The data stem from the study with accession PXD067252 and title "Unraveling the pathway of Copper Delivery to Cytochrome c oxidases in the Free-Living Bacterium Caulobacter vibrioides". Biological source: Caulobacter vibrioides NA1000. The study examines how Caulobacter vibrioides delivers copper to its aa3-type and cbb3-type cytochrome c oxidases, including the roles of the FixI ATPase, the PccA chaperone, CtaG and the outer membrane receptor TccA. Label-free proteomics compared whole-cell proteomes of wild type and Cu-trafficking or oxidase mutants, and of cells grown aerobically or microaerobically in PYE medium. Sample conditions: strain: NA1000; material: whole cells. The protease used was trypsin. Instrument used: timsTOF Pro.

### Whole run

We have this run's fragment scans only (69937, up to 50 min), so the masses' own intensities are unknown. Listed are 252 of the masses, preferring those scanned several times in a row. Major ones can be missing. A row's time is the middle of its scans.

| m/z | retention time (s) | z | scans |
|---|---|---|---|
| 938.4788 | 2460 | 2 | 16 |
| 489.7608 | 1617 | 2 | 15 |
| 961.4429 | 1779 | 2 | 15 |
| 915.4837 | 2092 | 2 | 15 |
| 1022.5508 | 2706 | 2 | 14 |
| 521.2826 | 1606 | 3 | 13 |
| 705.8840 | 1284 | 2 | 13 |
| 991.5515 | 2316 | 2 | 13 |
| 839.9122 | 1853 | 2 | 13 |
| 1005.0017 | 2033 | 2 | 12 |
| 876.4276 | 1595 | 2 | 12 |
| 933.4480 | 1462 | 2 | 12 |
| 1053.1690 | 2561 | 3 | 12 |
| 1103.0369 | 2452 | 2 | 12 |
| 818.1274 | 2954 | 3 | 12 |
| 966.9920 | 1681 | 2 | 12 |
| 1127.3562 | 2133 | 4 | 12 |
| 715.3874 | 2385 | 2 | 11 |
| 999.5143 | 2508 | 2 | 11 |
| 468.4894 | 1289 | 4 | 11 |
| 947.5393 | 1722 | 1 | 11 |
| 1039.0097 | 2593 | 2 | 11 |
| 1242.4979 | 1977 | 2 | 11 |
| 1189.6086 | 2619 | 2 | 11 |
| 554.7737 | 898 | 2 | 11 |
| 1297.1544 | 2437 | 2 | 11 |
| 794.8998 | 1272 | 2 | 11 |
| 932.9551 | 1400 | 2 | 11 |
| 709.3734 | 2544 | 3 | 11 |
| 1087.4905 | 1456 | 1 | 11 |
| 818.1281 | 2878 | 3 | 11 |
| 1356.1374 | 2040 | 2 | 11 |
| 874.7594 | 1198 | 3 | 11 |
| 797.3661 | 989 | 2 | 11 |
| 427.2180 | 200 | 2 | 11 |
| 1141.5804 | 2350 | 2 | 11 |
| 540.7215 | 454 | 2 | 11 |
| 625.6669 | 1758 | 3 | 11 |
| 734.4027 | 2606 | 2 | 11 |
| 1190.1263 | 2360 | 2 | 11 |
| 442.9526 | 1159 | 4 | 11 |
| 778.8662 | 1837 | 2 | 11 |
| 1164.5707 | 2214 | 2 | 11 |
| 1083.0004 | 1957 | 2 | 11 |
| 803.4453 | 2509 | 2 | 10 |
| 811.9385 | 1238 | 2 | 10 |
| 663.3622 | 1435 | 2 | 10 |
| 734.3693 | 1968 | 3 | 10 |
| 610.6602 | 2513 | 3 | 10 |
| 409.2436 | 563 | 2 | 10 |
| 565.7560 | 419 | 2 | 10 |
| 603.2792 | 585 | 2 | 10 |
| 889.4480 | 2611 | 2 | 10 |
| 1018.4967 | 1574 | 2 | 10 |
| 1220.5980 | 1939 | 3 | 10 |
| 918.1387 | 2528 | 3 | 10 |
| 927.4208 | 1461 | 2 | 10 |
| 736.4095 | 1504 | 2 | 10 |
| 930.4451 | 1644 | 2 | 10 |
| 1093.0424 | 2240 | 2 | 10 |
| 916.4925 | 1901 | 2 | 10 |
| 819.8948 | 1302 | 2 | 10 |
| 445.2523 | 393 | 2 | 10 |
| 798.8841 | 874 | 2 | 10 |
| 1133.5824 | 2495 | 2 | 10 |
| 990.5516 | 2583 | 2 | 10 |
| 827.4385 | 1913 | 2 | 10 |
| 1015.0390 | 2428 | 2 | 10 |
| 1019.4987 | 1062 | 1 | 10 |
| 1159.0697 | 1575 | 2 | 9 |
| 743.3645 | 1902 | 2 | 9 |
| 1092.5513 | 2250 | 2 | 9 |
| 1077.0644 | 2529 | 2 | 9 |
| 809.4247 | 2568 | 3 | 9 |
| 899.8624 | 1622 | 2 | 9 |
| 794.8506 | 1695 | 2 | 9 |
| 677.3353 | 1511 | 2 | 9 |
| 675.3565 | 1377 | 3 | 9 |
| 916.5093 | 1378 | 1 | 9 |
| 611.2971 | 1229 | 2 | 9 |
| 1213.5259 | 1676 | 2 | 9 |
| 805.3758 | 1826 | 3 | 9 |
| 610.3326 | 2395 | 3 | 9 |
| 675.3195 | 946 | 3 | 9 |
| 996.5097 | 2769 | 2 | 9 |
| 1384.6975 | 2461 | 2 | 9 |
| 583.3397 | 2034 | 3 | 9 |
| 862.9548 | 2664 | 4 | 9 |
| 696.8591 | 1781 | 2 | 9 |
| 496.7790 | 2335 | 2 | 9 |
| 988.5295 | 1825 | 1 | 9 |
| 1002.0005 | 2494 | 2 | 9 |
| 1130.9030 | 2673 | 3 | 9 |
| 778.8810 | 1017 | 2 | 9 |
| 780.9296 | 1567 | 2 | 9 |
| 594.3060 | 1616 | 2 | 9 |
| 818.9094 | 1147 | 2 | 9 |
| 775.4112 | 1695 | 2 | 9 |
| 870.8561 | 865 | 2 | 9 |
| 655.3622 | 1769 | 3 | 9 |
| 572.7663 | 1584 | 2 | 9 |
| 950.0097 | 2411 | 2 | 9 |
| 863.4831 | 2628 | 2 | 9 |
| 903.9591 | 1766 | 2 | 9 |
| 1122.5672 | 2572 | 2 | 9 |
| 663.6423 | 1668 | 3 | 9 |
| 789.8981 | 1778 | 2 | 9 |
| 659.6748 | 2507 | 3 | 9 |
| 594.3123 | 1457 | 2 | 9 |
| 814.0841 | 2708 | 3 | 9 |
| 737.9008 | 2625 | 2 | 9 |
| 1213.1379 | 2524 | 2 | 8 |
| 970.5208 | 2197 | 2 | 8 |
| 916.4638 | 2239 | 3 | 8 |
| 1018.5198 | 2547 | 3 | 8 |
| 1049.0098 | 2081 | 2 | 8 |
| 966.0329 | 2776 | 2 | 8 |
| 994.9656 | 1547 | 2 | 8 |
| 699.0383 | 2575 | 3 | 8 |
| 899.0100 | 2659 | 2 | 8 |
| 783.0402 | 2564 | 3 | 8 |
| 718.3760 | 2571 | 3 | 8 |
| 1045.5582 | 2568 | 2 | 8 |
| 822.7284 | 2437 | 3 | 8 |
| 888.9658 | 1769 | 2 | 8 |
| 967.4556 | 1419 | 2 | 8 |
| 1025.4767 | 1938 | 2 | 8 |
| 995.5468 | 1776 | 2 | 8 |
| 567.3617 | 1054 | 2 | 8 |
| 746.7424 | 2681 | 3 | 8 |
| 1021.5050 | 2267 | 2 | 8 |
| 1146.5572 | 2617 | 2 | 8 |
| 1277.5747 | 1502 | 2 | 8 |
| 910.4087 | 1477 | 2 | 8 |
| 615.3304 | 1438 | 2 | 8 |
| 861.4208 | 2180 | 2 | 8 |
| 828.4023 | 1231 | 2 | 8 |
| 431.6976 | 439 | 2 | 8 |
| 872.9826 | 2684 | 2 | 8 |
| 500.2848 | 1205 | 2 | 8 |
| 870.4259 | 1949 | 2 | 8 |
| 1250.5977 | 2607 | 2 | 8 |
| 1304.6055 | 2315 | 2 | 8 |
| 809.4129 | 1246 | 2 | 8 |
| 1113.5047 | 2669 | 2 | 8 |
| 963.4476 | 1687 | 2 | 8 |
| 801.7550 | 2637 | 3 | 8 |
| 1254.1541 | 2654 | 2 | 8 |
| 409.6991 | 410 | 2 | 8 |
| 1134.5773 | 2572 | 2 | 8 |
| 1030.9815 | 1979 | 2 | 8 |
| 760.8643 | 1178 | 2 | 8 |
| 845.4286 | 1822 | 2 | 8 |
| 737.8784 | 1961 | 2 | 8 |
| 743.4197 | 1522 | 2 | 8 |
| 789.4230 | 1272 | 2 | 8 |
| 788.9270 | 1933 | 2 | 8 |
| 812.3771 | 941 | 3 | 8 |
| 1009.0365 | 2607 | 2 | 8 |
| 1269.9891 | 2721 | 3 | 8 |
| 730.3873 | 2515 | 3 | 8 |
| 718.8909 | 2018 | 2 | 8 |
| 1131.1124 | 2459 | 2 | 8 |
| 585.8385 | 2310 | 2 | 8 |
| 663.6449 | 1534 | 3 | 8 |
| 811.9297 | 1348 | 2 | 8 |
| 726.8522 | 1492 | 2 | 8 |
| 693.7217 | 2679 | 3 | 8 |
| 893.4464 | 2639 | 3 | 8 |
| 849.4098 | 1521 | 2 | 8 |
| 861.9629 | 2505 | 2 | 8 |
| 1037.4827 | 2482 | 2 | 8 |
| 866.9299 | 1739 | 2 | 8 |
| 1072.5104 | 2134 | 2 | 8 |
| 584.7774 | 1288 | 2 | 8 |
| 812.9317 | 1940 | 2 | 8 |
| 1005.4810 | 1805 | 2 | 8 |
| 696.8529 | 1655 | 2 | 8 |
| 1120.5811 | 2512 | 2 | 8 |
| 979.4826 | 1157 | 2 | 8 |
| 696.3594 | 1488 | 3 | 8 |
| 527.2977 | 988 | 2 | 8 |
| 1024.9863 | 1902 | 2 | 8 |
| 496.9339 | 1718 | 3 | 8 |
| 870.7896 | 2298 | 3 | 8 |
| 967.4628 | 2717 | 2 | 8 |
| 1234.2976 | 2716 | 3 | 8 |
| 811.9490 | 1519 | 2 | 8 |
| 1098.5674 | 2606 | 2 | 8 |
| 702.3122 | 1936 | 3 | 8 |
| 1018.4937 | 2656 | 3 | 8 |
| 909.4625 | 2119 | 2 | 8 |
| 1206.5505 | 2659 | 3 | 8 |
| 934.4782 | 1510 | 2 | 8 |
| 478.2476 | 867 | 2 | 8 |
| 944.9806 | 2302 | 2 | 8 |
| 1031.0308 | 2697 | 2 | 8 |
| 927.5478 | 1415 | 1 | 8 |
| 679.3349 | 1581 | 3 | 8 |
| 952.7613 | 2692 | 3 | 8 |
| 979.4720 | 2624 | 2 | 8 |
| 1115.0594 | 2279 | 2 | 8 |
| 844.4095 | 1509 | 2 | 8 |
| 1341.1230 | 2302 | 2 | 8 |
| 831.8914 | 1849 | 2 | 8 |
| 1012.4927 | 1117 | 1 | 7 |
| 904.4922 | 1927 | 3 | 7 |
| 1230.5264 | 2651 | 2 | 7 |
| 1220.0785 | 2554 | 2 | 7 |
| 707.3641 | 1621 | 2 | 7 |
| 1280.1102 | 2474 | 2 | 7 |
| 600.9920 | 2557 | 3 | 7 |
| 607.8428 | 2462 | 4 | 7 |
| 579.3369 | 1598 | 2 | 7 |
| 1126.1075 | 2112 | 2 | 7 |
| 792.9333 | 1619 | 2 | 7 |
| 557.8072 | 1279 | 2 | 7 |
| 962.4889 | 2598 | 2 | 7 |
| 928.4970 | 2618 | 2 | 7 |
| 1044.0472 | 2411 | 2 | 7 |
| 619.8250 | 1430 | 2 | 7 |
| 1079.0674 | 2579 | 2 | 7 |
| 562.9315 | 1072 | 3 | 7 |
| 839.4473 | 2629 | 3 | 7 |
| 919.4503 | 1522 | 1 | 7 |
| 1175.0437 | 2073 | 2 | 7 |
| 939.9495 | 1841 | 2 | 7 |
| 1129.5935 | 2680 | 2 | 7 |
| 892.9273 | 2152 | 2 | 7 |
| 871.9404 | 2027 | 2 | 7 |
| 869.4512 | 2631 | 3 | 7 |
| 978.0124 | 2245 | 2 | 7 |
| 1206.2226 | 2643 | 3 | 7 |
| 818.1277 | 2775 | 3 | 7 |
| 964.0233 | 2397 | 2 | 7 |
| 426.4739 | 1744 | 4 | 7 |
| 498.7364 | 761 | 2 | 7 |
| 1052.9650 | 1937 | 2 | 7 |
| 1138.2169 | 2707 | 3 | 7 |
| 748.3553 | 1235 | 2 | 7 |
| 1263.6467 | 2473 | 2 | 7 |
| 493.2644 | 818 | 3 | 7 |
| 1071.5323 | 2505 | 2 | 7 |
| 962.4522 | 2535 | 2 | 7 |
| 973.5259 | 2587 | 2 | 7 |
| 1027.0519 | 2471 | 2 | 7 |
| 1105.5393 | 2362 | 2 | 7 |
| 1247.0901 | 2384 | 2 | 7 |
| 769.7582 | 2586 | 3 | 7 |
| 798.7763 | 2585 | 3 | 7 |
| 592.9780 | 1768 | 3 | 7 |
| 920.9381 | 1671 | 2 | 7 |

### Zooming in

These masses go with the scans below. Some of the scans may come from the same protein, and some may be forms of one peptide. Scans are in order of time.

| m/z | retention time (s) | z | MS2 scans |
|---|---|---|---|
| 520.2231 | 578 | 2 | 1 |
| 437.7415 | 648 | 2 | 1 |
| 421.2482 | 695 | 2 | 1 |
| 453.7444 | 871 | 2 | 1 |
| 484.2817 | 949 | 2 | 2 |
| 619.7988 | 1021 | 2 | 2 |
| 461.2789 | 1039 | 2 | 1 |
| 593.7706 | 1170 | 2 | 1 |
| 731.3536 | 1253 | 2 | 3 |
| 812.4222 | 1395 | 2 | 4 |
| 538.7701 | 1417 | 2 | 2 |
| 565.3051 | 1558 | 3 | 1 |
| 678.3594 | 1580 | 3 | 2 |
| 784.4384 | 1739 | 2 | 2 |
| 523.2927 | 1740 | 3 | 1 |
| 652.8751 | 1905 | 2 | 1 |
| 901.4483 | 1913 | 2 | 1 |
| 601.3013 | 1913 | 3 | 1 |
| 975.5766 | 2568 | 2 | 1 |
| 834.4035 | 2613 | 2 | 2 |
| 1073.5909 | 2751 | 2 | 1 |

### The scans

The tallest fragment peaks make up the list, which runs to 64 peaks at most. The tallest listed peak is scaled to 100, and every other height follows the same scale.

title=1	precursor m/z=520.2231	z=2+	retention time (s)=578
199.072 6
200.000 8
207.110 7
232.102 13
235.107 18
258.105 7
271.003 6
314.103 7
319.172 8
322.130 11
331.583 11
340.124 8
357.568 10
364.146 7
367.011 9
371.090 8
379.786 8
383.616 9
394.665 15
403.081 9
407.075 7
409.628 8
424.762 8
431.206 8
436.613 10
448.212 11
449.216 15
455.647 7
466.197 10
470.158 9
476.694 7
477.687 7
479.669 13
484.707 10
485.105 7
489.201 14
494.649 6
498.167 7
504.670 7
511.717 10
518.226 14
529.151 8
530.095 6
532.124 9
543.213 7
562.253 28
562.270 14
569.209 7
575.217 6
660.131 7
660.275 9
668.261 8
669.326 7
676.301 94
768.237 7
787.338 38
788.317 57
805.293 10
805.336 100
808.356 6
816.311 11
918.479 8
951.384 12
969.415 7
Fragment ions: {"319.17": "y3", "448.21": "y4", "562.25": "y5", "676.30": "y6", "805.34": "y7", "484.71": "y8 2+", "235.11": "b2", "364.15": "b3", "787.34": "y7-H2O", "788.32": "y7-NH3", "394.67": "y7-NH3 2+", "951.38": "y8-NH3", "575.22": "b5-NH3", "207.11": "a2", "511.72": "parent-NH3 2+"}
Sequence: AYENNESGR
Confidence: confident, 99%
Next best: none
From: Biosynthetic peptidoglycan transglycosylase (mtgA, B8GYX9)

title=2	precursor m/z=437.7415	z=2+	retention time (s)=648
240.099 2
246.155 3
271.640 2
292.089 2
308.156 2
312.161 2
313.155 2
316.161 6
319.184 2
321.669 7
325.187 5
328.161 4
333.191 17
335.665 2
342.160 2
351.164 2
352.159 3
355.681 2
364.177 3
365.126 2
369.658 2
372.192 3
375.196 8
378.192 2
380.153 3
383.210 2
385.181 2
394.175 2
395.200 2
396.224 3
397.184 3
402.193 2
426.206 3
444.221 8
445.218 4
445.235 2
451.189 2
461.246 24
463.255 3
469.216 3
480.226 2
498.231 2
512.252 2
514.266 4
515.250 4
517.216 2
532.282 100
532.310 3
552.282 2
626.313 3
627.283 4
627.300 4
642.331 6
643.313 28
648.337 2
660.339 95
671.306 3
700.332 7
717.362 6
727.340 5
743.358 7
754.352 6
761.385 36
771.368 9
Fragment ions: {"246.16": "y2", "333.19": "y3", "461.25": "y4", "532.28": "y5", "660.34": "y6", "761.39": "y7", "316.16": "y3-NH3", "444.22": "y4-NH3", "514.27": "y5-H2O", "515.25": "y5-NH3", "642.33": "y6-H2O", "643.31": "y6-NH3", "321.67": "y6-H2O 2+", "372.19": "y7-H2O 2+", "325.19": "b3-H2O", "396.22": "b4-H2O", "328.16": "int. QAQ"}
Sequence: LTQAQSAR
Confidence: confident, 99%
Next best: none
From: Biosynthetic peptidoglycan transglycosylase (mtgA, B8GYX9)

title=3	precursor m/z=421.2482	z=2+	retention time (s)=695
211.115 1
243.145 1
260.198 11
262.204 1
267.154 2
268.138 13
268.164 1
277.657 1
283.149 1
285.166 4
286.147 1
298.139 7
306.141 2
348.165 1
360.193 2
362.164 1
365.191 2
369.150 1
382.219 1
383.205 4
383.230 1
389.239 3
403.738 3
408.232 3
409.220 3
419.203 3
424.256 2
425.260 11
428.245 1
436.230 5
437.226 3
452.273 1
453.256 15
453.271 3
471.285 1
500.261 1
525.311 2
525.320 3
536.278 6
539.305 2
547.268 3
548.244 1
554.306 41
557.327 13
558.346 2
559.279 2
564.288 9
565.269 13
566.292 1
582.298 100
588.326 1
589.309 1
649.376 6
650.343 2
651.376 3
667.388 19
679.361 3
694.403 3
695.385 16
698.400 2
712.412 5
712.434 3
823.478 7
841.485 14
Fragment ions: {"260.20": "y2", "389.24": "y3", "557.33": "y5", "285.17": "b2", "382.22": "b3", "453.26": "b4", "582.30": "b5", "695.39": "b6", "267.15": "b2-H2O", "268.14": "b2-NH3", "365.19": "b3-NH3", "436.23": "b4-NH3", "564.29": "b5-H2O", "565.27": "b5-NH3", "425.26": "a4", "554.31": "a5", "667.39": "a6", "841.49": "parent", "298.14": "int. PAE"}
Sequence: QRPAEIK
Confidence: confident, 99%
Next best: none
From: Keratin, type I cytoskeletal 14 (KRT14, P02533, Homo sapiens) (or a close relative), a common contaminant

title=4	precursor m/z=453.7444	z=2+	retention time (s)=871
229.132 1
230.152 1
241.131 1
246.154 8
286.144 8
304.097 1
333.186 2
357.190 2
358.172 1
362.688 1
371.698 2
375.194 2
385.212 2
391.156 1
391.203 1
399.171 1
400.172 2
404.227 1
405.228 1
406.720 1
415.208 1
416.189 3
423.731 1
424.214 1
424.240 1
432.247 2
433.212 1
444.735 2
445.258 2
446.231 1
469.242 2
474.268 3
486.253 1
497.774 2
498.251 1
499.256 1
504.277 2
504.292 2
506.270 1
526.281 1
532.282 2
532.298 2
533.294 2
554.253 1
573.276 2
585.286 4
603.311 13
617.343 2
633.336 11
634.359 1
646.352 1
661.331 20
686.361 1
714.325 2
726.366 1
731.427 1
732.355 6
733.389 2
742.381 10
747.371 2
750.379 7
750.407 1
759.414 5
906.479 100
Fragment ions: {"246.15": "y2", "375.19": "y3", "474.27": "y4", "603.31": "y5", "759.41": "y6", "433.21": "b3", "532.28": "b4", "661.33": "b5", "732.36": "b6", "229.13": "y2-NH3", "357.19": "y3-H2O", "358.17": "y3-NH3", "585.29": "y5-H2O", "742.38": "y6-NH3", "371.70": "y6-NH3 2+", "415.21": "b3-H2O", "416.19": "b3-NH3", "405.23": "a3", "504.29": "a4", "444.74": "parent-H2O 2+", "906.48": "parent"}
Sequence: FREVEAR
Confidence: confident, 99%
Next best: none
From: Peptide chain release factor 1 (prfA, Q9A9V5)

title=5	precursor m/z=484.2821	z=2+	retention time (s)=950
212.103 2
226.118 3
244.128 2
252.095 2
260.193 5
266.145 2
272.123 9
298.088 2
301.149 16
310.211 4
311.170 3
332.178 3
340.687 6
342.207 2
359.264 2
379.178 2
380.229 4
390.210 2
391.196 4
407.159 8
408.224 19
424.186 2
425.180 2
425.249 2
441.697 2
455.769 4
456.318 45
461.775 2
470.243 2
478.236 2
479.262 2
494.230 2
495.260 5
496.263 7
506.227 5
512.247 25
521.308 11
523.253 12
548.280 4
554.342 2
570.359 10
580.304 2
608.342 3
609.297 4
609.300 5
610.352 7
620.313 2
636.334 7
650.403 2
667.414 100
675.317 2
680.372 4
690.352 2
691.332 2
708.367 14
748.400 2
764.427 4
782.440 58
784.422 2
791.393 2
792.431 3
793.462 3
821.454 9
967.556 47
Fragment ions: {"260.19": "y2", "359.26": "y3", "456.32": "y4", "570.36": "y5", "667.41": "y6", "782.44": "y7", "455.77": "y8 2+", "301.15": "b3", "512.25": "b5", "609.30": "b6", "708.37": "b7", "821.45": "b8", "764.43": "y7-H2O", "494.23": "b5-H2O", "690.35": "b7-H2O", "691.33": "b7-NH3", "680.37": "a7", "967.56": "parent", "212.10": "int. PN", "244.13": "int. KD", "310.21": "int. PVI", "311.17": "int. NPV", "408.22": "int. PNPV", "521.31": "int. PNPVI"}
Sequence: GKDPNPVIK
Confidence: confident, 99%
Next best: none
From: Di-/tripeptide transporter (CCNA_03524, A0A0H3CBT4)

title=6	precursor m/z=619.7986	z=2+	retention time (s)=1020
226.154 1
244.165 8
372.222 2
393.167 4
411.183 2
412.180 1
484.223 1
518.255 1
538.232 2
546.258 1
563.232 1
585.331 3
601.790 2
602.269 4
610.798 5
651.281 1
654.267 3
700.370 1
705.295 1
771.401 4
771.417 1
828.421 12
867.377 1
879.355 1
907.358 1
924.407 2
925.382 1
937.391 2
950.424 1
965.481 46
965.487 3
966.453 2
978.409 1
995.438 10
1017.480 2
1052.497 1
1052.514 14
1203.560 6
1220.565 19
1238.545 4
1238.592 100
Fragment ions: {"244.17": "y2", "372.22": "y4", "585.33": "y6", "700.37": "y7", "771.40": "y8", "828.42": "y9", "965.48": "y10", "1052.51": "y11", "411.18": "b3", "654.27": "b6", "867.38": "b8", "924.41": "b9", "995.44": "b10", "226.15": "y2-H2O", "518.26": "y11-NH3 2+", "393.17": "b3-H2O", "907.36": "b9-NH3", "978.41": "b10-NH3", "538.23": "b11-NH3 2+", "610.80": "parent-H2O 2+", "1238.59": "parent"}
Sequence: WSHGADNVGAPK
Confidence: confident, 99%
Next best: none
From: Di-/tripeptide transporter (CCNA_03524, A0A0H3CBT4)

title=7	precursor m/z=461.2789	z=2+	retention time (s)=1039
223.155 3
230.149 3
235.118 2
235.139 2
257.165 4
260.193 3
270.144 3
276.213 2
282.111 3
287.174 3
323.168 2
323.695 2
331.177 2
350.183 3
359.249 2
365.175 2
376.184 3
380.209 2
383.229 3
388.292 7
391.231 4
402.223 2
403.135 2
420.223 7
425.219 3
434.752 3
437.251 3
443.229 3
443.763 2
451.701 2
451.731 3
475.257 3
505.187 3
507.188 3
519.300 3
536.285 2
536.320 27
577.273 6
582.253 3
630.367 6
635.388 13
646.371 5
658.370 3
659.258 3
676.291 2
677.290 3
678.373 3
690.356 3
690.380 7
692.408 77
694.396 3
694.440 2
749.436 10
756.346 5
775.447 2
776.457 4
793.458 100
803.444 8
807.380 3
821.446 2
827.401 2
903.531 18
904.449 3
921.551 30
Fragment ions: {"437.25": "y3", "536.32": "y4", "635.39": "y5", "692.41": "y6", "793.46": "y7", "230.15": "b2", "287.17": "b3", "420.22": "y3-NH3", "775.45": "y7-H2O", "270.14": "b3-NH3", "630.37": "b6-H2O", "921.55": "parent"}
Sequence: KTGVVYVR
Confidence: confident, 99%
Next best: none
From: Dehydrogenase with MaoC-like domain/dehydrogenase with MaoC-like domain (CCNA_03771, A0A0H3CE00)

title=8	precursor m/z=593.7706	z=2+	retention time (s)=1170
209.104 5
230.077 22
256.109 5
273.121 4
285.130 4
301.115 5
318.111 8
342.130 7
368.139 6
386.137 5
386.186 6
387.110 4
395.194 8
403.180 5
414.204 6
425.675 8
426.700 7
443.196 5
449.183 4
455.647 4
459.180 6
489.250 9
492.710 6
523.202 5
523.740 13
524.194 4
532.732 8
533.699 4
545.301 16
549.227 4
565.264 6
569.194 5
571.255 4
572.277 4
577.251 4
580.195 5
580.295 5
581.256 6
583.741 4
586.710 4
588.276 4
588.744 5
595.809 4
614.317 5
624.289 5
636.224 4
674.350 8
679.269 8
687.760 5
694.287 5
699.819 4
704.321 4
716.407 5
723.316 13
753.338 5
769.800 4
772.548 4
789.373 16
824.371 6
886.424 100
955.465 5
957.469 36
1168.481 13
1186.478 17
Fragment ions: {"545.30": "y5", "674.35": "y6", "789.37": "y7", "395.19": "y7 2+", "886.42": "y8", "957.47": "y9", "230.08": "b2", "301.12": "b3", "386.19": "y7-H2O 2+", "273.12": "a3", "342.13": "int. PDE"}
Sequence: NDAPDEGAELR
Confidence: confident, 99%
Next best: none
From: Helix-turn-helix DNA-binding protein RodZ (rodZ, A0A0H3C4V7)

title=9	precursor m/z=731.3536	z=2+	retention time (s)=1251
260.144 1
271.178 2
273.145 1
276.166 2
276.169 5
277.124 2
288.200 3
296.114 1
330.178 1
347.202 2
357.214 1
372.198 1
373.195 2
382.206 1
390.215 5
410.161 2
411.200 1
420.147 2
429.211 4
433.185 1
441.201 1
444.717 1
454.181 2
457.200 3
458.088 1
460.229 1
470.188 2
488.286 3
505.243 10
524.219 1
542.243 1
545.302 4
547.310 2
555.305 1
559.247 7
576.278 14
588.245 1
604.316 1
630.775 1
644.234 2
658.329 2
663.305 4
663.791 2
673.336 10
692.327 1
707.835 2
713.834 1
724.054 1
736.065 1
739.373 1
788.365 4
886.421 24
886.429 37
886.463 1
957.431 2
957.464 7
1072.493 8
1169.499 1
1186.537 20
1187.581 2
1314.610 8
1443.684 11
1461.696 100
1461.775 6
Relative to scan 8, the neutral mass is about 275.17 Da heavier. The peaks in common include scan 8's y5, y8 and y9. Moved by the same mass: that scan's b2 to 505.24 (b4 here), b3 to 576.28 (b5 here).
Fragment ions: {"288.20": "y2", "488.29": "y4", "545.30": "y5", "886.43": "y8", "957.46": "y9", "1072.49": "y10", "1186.54": "y11", "1314.61": "y12", "276.17": "b2", "390.22": "b3", "505.24": "b4", "576.28": "b5", "673.34": "b6", "788.37": "b7", "271.18": "y2-NH3", "1169.50": "y11-NH3", "372.20": "b3-H2O", "559.25": "b5-NH3", "1461.70": "parent", "429.21": "int. KNDA", "470.19": "int. PDEGA"}
Sequence: FKNDAPDEGAELR
Confidence: confident, 99%
Next best: none
From: Helix-turn-helix DNA-binding protein RodZ (rodZ, A0A0H3C4V7)

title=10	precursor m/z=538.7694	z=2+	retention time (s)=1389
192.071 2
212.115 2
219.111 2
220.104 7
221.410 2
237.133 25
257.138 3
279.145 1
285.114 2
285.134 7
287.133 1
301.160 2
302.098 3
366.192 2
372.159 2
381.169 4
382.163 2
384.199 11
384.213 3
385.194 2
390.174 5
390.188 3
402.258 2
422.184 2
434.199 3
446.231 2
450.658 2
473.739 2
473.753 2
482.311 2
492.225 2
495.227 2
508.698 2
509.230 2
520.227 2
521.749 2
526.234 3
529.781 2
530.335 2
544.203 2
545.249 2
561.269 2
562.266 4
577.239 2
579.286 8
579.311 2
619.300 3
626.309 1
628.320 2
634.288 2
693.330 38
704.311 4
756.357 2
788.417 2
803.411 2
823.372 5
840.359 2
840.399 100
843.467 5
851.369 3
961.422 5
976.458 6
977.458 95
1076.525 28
Fragment ions: {"579.29": "y4", "693.33": "y5", "840.40": "y6", "977.46": "y7", "237.13": "b2", "384.20": "b3", "626.31": "b5", "287.13": "y2-NH3", "434.20": "y3-NH3", "562.27": "y4-NH3", "823.37": "y6-NH3", "366.19": "b3-H2O", "1076.53": "parent", "257.14": "int. HF-CO", "285.13": "int. HF", "390.17": "int. FNQ"}
Sequence: VHFNQFER
Confidence: confident, 99%
Next best: none
From: Dehydrogenase with MaoC-like domain/dehydrogenase with MaoC-like domain (CCNA_03771, A0A0H3CE00)

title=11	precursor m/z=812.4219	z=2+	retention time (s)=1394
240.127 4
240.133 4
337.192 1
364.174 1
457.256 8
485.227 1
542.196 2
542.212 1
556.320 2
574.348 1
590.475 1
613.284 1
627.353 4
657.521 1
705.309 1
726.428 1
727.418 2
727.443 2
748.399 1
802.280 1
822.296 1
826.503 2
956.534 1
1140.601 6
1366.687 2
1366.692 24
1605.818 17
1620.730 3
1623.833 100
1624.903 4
Fragment ions: {"457.26": "y4", "1623.83": "parent"}
Sequence: SERIRTYNFPQGR
Confidence: tentative, 60%
Next best: EKPQEGEVVAVGPGAR at M+1 - doubtful, 20%; other - doubtful, 20%
From: Peptide chain release factor 1 (prfA, Q9A9V5), if the peptide is right

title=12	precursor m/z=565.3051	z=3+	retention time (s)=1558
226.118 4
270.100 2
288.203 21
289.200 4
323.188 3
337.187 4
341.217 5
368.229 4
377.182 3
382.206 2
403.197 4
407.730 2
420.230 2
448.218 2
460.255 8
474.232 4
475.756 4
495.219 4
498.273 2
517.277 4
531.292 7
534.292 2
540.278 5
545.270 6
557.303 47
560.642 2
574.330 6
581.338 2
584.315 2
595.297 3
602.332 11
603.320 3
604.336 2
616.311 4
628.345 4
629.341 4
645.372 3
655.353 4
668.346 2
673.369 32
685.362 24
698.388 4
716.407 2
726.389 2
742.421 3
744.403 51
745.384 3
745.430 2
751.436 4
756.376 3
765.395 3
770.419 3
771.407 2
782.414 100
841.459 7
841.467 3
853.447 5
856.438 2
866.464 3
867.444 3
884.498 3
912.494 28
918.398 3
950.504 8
Fragment ions: {"288.20": "y2", "557.30": "y5", "628.35": "y6", "685.36": "y7", "782.41": "y8", "853.45": "y9", "950.50": "y10", "475.76": "y10 2+", "460.26": "b4", "531.29": "b5", "602.33": "b6", "673.37": "b7", "337.19": "b7 2+", "744.40": "b8", "841.46": "b9", "912.49": "b10", "540.28": "y5-NH3", "765.40": "y8-NH3", "584.32": "b6-H2O", "655.35": "b7-H2O", "726.39": "b8-H2O", "574.33": "a6", "645.37": "a7", "716.41": "a8", "884.50": "a10", "226.12": "int. APG", "377.18": "int. AYAA", "403.20": "int. PAYA", "474.23": "int. PAYAA", "495.22": "int. PGAPGD", "545.27": "int. PAYAAA"}
Sequence: KPAYAAAAPAPGAPGDLR
Confidence: confident, 99%
Next best: none
From: Polysaccharide deacetylase cpaM (cpaM, A0A0H3CCI5)

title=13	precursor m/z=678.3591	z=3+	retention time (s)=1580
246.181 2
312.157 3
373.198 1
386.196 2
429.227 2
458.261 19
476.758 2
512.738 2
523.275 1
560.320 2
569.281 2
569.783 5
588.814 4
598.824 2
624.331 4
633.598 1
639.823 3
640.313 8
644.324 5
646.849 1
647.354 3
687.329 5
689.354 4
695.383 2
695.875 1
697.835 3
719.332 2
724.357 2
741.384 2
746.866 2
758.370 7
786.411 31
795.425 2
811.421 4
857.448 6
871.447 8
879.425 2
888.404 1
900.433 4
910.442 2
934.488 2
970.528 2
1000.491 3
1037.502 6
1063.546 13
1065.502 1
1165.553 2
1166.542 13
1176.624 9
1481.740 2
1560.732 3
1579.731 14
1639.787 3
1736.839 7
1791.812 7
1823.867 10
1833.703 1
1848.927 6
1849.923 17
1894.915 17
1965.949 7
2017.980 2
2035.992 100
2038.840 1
Fragment ions: {"560.32": "y5", "689.35": "y6", "786.41": "y7", "857.45": "y8", "429.23": "y8 2+", "970.53": "y9", "646.85": "y12 2+", "695.38": "y13 2+", "1848.93": "y17", "644.32": "b6", "741.38": "b7", "1063.55": "b10", "1176.62": "b11", "588.81": "b11 2+", "624.33": "b12 2+", "476.76": "y9-H2O 2+", "724.36": "b7-NH3", "523.28": "b10-H2O 2+", "871.45": "b17-H2O 2+"}
Sequence: AISKDEPPPQIAPESAQVR
Confidence: fairly confident, 90%
Next best: none
From: Helix-turn-helix DNA-binding protein RodZ (rodZ, A0A0H3C4V7)

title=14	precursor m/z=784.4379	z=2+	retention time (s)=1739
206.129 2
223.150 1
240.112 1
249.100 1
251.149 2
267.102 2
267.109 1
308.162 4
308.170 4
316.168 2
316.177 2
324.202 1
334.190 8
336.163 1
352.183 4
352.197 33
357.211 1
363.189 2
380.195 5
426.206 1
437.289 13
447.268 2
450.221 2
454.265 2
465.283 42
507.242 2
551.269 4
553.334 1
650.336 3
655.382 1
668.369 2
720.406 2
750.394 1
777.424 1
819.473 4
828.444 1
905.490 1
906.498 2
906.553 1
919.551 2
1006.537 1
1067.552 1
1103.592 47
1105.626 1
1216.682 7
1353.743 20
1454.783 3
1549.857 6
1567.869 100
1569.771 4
Fragment ions: {"363.19": "y3", "450.22": "y4", "551.27": "y5", "650.34": "y6", "905.49": "y9", "1006.54": "y10", "1103.59": "y11", "1216.68": "y12", "1353.74": "y13", "1454.78": "y14", "352.20": "b3", "465.28": "b4", "720.41": "b7", "819.47": "b8", "668.37": "y13-H2O 2+", "334.19": "b3-H2O", "447.27": "b4-H2O", "324.20": "a3", "437.29": "a4", "1567.87": "parent", "251.15": "int. HL", "357.21": "int. TGVV", "454.27": "int. PTGVV", "553.33": "int. PTGVVV"}
Sequence: ITHLPTGVVVTSSEK
Confidence: confident, 99%
Next best: none
From: Peptide chain release factor 1 (prfA, Q9A9V5)

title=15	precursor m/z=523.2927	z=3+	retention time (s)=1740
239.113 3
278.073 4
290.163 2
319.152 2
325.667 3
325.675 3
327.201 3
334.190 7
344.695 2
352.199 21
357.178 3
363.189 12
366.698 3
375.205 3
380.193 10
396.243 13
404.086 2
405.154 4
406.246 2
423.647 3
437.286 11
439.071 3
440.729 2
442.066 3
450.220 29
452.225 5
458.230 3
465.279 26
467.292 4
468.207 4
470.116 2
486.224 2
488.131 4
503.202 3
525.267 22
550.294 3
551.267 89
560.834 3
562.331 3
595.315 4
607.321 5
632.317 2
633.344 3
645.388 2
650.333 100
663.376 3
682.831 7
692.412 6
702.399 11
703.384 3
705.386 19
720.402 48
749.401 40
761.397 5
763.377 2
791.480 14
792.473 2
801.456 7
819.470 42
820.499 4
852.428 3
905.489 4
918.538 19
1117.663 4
Same neutral mass as scan 14, at another charge and at about the same time. Shared peaks include scan 14's b4, b7, b8, y3, y4, y5, y6 and y9.
Fragment ions: {"363.19": "y3", "450.22": "y4", "551.27": "y5", "650.33": "y6", "325.68": "y6 2+", "749.40": "y7", "375.21": "y7 2+", "905.49": "y9", "352.20": "b3", "465.28": "b4", "562.33": "b5", "663.38": "b6", "720.40": "b7", "819.47": "b8", "918.54": "b9", "632.32": "y6-H2O", "366.70": "y7-NH3 2+", "334.19": "b3-H2O", "702.40": "b7-H2O", "801.46": "b8-H2O", "437.29": "a4", "692.41": "a7", "791.48": "a8", "239.11": "int. TH"}
Sequence: ITHLPTGVVVTSSEK
Confidence: confident, 99%
Next best: none
From: Peptide chain release factor 1 (prfA, Q9A9V5)

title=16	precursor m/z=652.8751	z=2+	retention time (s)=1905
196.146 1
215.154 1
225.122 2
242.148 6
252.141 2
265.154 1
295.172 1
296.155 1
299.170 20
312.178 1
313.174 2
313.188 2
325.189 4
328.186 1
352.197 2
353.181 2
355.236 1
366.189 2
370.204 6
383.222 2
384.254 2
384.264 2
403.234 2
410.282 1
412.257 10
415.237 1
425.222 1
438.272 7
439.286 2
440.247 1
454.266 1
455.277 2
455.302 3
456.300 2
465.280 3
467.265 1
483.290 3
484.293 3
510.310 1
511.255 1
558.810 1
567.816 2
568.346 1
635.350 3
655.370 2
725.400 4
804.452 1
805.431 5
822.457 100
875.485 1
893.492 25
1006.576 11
Fragment ions: {"312.18": "y2", "725.40": "y7", "822.46": "y8", "893.49": "y9", "1006.58": "y10", "567.82": "y11 2+", "299.17": "b3", "412.26": "b4", "483.29": "b5", "366.19": "y3-NH3", "804.45": "y8-H2O", "805.43": "y8-NH3", "875.49": "y9-H2O", "558.81": "y11-H2O 2+", "465.28": "b5-H2O", "242.15": "int. IQ", "313.19": "int. QLA", "355.24": "int. IQL", "440.25": "int. PASAL"}
Sequence: GIQLAPASALAHR
Confidence: confident, 99%
Next best: none
From: Polysaccharide deacetylase cpaM (cpaM, A0A0H3CCI5)

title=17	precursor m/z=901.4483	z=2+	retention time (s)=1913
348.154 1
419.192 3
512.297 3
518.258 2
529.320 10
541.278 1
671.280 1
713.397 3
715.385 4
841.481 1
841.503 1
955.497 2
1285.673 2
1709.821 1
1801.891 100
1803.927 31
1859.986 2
Fragment ions: {"529.32": "y4", "715.39": "y6", "512.30": "y4-NH3", "671.28": "b7-H2O", "1801.89": "parent"}
Sequence: AC[+57.0215]GETVAAIVDADPTRR
Confidence: tentative, 60%
Next best: other - tentative, 40%
From: UDP-perosamine 4-acetyl transferase PerB (perB, A0A0H3C781), if the peptide is right

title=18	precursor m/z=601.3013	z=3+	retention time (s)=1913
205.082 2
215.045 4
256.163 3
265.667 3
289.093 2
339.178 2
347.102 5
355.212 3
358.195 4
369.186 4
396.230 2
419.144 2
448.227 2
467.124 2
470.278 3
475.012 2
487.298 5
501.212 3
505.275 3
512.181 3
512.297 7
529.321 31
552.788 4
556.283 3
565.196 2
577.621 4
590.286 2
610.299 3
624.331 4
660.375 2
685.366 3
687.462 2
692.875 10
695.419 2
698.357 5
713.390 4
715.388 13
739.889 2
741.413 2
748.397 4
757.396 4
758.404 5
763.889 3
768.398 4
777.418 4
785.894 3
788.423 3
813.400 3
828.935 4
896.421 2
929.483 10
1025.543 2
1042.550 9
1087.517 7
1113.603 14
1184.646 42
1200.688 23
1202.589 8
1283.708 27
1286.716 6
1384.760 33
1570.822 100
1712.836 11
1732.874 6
Fragment ions: {"529.32": "y4", "715.39": "y6", "358.20": "y6 2+", "929.48": "y8", "1042.55": "y9", "1113.60": "y10", "1184.65": "y11", "1283.71": "y12", "1384.76": "y13", "692.88": "y13 2+", "757.40": "y14 2+", "505.28": "y14 3+", "1570.82": "y15", "577.62": "y16 3+", "289.09": "b3", "1087.52": "b11", "512.30": "y4-NH3", "256.16": "y4-H2O 2+", "698.36": "y6-NH3", "813.40": "y7-NH3", "1025.54": "y9-NH3", "748.40": "y14-H2O 2+", "1712.84": "y16-H2O", "347.10": "int. C[+57.0215]GE", "355.21": "int. PTR"}
Sequence: AC[+57.0215]GETVAAIVDADPTRR
Confidence: confident, 99%
Next best: none
From: UDP-perosamine 4-acetyl transferase PerB (perB, A0A0H3C781)

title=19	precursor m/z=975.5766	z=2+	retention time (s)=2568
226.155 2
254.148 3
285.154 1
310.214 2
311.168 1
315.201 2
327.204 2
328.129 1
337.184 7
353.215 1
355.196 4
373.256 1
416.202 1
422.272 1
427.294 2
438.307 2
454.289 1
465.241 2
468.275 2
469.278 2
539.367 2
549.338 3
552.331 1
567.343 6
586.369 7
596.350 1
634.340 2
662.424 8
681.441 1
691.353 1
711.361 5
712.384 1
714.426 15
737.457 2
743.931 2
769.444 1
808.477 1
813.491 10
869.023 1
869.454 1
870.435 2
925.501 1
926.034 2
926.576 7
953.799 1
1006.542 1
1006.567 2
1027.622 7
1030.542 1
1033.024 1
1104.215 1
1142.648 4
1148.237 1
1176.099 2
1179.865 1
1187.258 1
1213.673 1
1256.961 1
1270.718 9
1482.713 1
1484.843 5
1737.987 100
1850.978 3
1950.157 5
Fragment ions: {"373.26": "y3", "586.37": "y6", "714.43": "y8", "813.49": "y9", "926.58": "y10", "1027.62": "y11", "1142.65": "y12", "1213.67": "y13", "1270.72": "y14", "1484.84": "y16", "1737.99": "y19", "926.03": "y20 2+", "310.21": "b3", "567.34": "b6", "737.46": "b8", "808.48": "b9", "549.34": "b6-H2O", "662.42": "b7-H2O", "1006.57": "b11-H2O", "254.15": "int. PGV", "285.15": "int. VGAG", "355.20": "int. PGVT"}
Sequence: VIPGVTIGADTIVGAGGVVVR
Confidence: confident, 99%
Next best: none
From: UDP-perosamine 4-acetyl transferase PerB (perB, A0A0H3C781)

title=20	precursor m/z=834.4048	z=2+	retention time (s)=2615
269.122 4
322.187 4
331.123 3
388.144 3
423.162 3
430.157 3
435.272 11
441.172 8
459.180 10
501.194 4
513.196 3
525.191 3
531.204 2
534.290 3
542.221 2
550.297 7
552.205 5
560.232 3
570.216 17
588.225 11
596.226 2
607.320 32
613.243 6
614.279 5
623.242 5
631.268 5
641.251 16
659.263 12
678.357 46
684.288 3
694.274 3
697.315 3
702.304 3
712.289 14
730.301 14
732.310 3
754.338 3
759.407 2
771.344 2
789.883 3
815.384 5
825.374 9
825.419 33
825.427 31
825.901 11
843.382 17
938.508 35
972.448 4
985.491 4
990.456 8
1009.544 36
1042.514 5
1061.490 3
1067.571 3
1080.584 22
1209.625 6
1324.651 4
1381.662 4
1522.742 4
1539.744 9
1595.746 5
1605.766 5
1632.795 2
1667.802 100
Fragment ions: {"322.19": "y2", "435.27": "y3", "550.30": "y4", "607.32": "y5", "678.36": "y6", "825.43": "y7", "938.51": "y8", "1009.54": "y9", "1080.58": "y10", "1209.63": "y11", "1324.65": "y12", "1381.66": "y13", "1539.74": "y15", "459.18": "b6", "588.23": "b7", "659.26": "b8", "730.30": "b9", "843.38": "b10", "990.46": "b11", "1061.49": "b12", "789.88": "y16-H2O 2+", "269.12": "b4-H2O", "441.17": "b6-H2O", "570.22": "b7-H2O", "641.25": "b8-H2O", "712.29": "b9-H2O", "825.37": "b10-H2O", "972.45": "b11-H2O", "560.23": "a7", "631.27": "a8", "702.30": "a9", "815.38": "a10", "1667.80": "parent", "331.12": "int. TGGD"}
Sequence: AGTGGDEAALFAGDLFR
Confidence: confident, 99%
Next best: none
From: Peptide chain release factor 1 (prfA, Q9A9V5)

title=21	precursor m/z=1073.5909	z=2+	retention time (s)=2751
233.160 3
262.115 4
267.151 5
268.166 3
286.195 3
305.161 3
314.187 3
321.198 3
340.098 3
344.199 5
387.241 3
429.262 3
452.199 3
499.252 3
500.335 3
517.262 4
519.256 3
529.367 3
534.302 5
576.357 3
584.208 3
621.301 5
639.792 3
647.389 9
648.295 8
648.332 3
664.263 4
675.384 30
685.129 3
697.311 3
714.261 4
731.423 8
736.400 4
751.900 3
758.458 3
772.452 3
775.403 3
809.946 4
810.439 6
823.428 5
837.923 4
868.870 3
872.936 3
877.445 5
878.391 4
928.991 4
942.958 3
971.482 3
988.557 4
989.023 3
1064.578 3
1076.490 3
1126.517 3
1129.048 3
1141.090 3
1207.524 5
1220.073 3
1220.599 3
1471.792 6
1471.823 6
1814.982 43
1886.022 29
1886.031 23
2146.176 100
Fragment ions: {"529.37": "y5", "731.42": "y7", "988.56": "y10", "1471.79": "y15", "736.40": "y15 2+", "809.95": "y16 2+", "1814.98": "y18", "1886.03": "y19", "675.38": "b6", "772.45": "b7", "314.19": "b3-H2O", "647.39": "a6", "1064.58": "parent-H2O 2+", "2146.18": "parent", "268.17": "int. APV"}
Sequence: FLAPVFPGDTLSAVSDVIGLK
Confidence: fairly confident, 90%
Next best: none
From: Dehydrogenase with MaoC-like domain/dehydrogenase with MaoC-like domain (CCNA_03771, A0A0H3CE00)

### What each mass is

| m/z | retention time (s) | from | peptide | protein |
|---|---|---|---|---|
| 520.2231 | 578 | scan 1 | AYENNESGR | mtgA |
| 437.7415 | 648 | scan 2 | LTQAQSAR | mtgA |
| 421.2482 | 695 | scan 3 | QRPAEIK | KRT14 of Homo sapiens (or a close relative), a contaminant |
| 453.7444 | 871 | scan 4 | FREVEAR | prfA |
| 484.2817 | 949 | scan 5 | GKDPNPVIK | Di-/tripeptide transporter (A0A0H3CBT4) |
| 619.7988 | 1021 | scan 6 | WSHGADNVGAPK | Di-/tripeptide transporter (A0A0H3CBT4) |
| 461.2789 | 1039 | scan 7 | KTGVVYVR | Dehydrogenase with MaoC-like domain/dehydrogenase with MaoC-like domain (A0A0H3CE00) |
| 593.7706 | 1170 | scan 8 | NDAPDEGAELR | rodZ |
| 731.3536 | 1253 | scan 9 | FKNDAPDEGAELR | rodZ |
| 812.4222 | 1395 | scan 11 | SERIRTYNFPQGR (uncertain) | prfA, if the peptide is right |
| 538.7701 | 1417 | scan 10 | VHFNQFER | Dehydrogenase with MaoC-like domain/dehydrogenase with MaoC-like domain (A0A0H3CE00) |
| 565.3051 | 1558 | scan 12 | KPAYAAAAPAPGAPGDLR | cpaM |
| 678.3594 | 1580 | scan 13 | AISKDEPPPQIAPESAQVR | rodZ |
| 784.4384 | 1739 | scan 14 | ITHLPTGVVVTSSEK | prfA |
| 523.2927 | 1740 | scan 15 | ITHLPTGVVVTSSEK | prfA |
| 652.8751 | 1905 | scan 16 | GIQLAPASALAHR | cpaM |
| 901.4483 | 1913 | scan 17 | AC[+57.0215]GETVAAIVDADPTRR (uncertain) | perB, if the peptide is right |
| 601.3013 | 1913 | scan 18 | AC[+57.0215]GETVAAIVDADPTRR | perB |
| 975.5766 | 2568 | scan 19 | VIPGVTIGADTIVGAGGVVVR | perB |
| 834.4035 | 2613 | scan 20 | AGTGGDEAALFAGDLFR | prfA |
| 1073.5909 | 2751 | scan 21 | FLAPVFPGDTLSAVSDVIGLK | Dehydrogenase with MaoC-like domain/dehydrogenase with MaoC-like domain (A0A0H3CE00) |

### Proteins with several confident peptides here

- Scans 1 and 2: 2 peptides of Biosynthetic peptidoglycan transglycosylase (mtgA, B8GYX9). These scans cover residues 92-100 and 178-185 of its 229 residues.
- Scans 4, 14, 15 and 20: 3 peptides of Peptide chain release factor 1 (prfA, Q9A9V5). These scans cover residues 15-21, 113-129 and 241-255 of its 356 residues. Scan 11 may belong here too.
- Scans 5 and 6: 2 peptides of Di-/tripeptide transporter (CCNA_03524, A0A0H3CBT4). These scans cover residues 469-477 and 613-624 of its 626 residues.
- Scans 7, 10 and 21: 3 peptides of Dehydrogenase with MaoC-like domain/dehydrogenase with MaoC-like domain (CCNA_03771, A0A0H3CE00). These scans cover residues 94-114, 120-127 and 230-237 of its 348 residues.
- Scans 8, 9 and 13: 3 peptides of Helix-turn-helix DNA-binding protein RodZ (rodZ, A0A0H3C4V7). These scans cover residues 105-117 and 153-171 of its 354 residues.
- Scans 12 and 16: 2 peptides of Polysaccharide deacetylase cpaM (cpaM, A0A0H3CCI5). These scans cover residues 8-25 and 382-394 of its 394 residues.
- Scans 18 and 19: 2 peptides of UDP-perosamine 4-acetyl transferase PerB (perB, A0A0H3C781). These scans cover residues 28-44 and 175-195 of its 215 residues. Scan 17 may belong here too.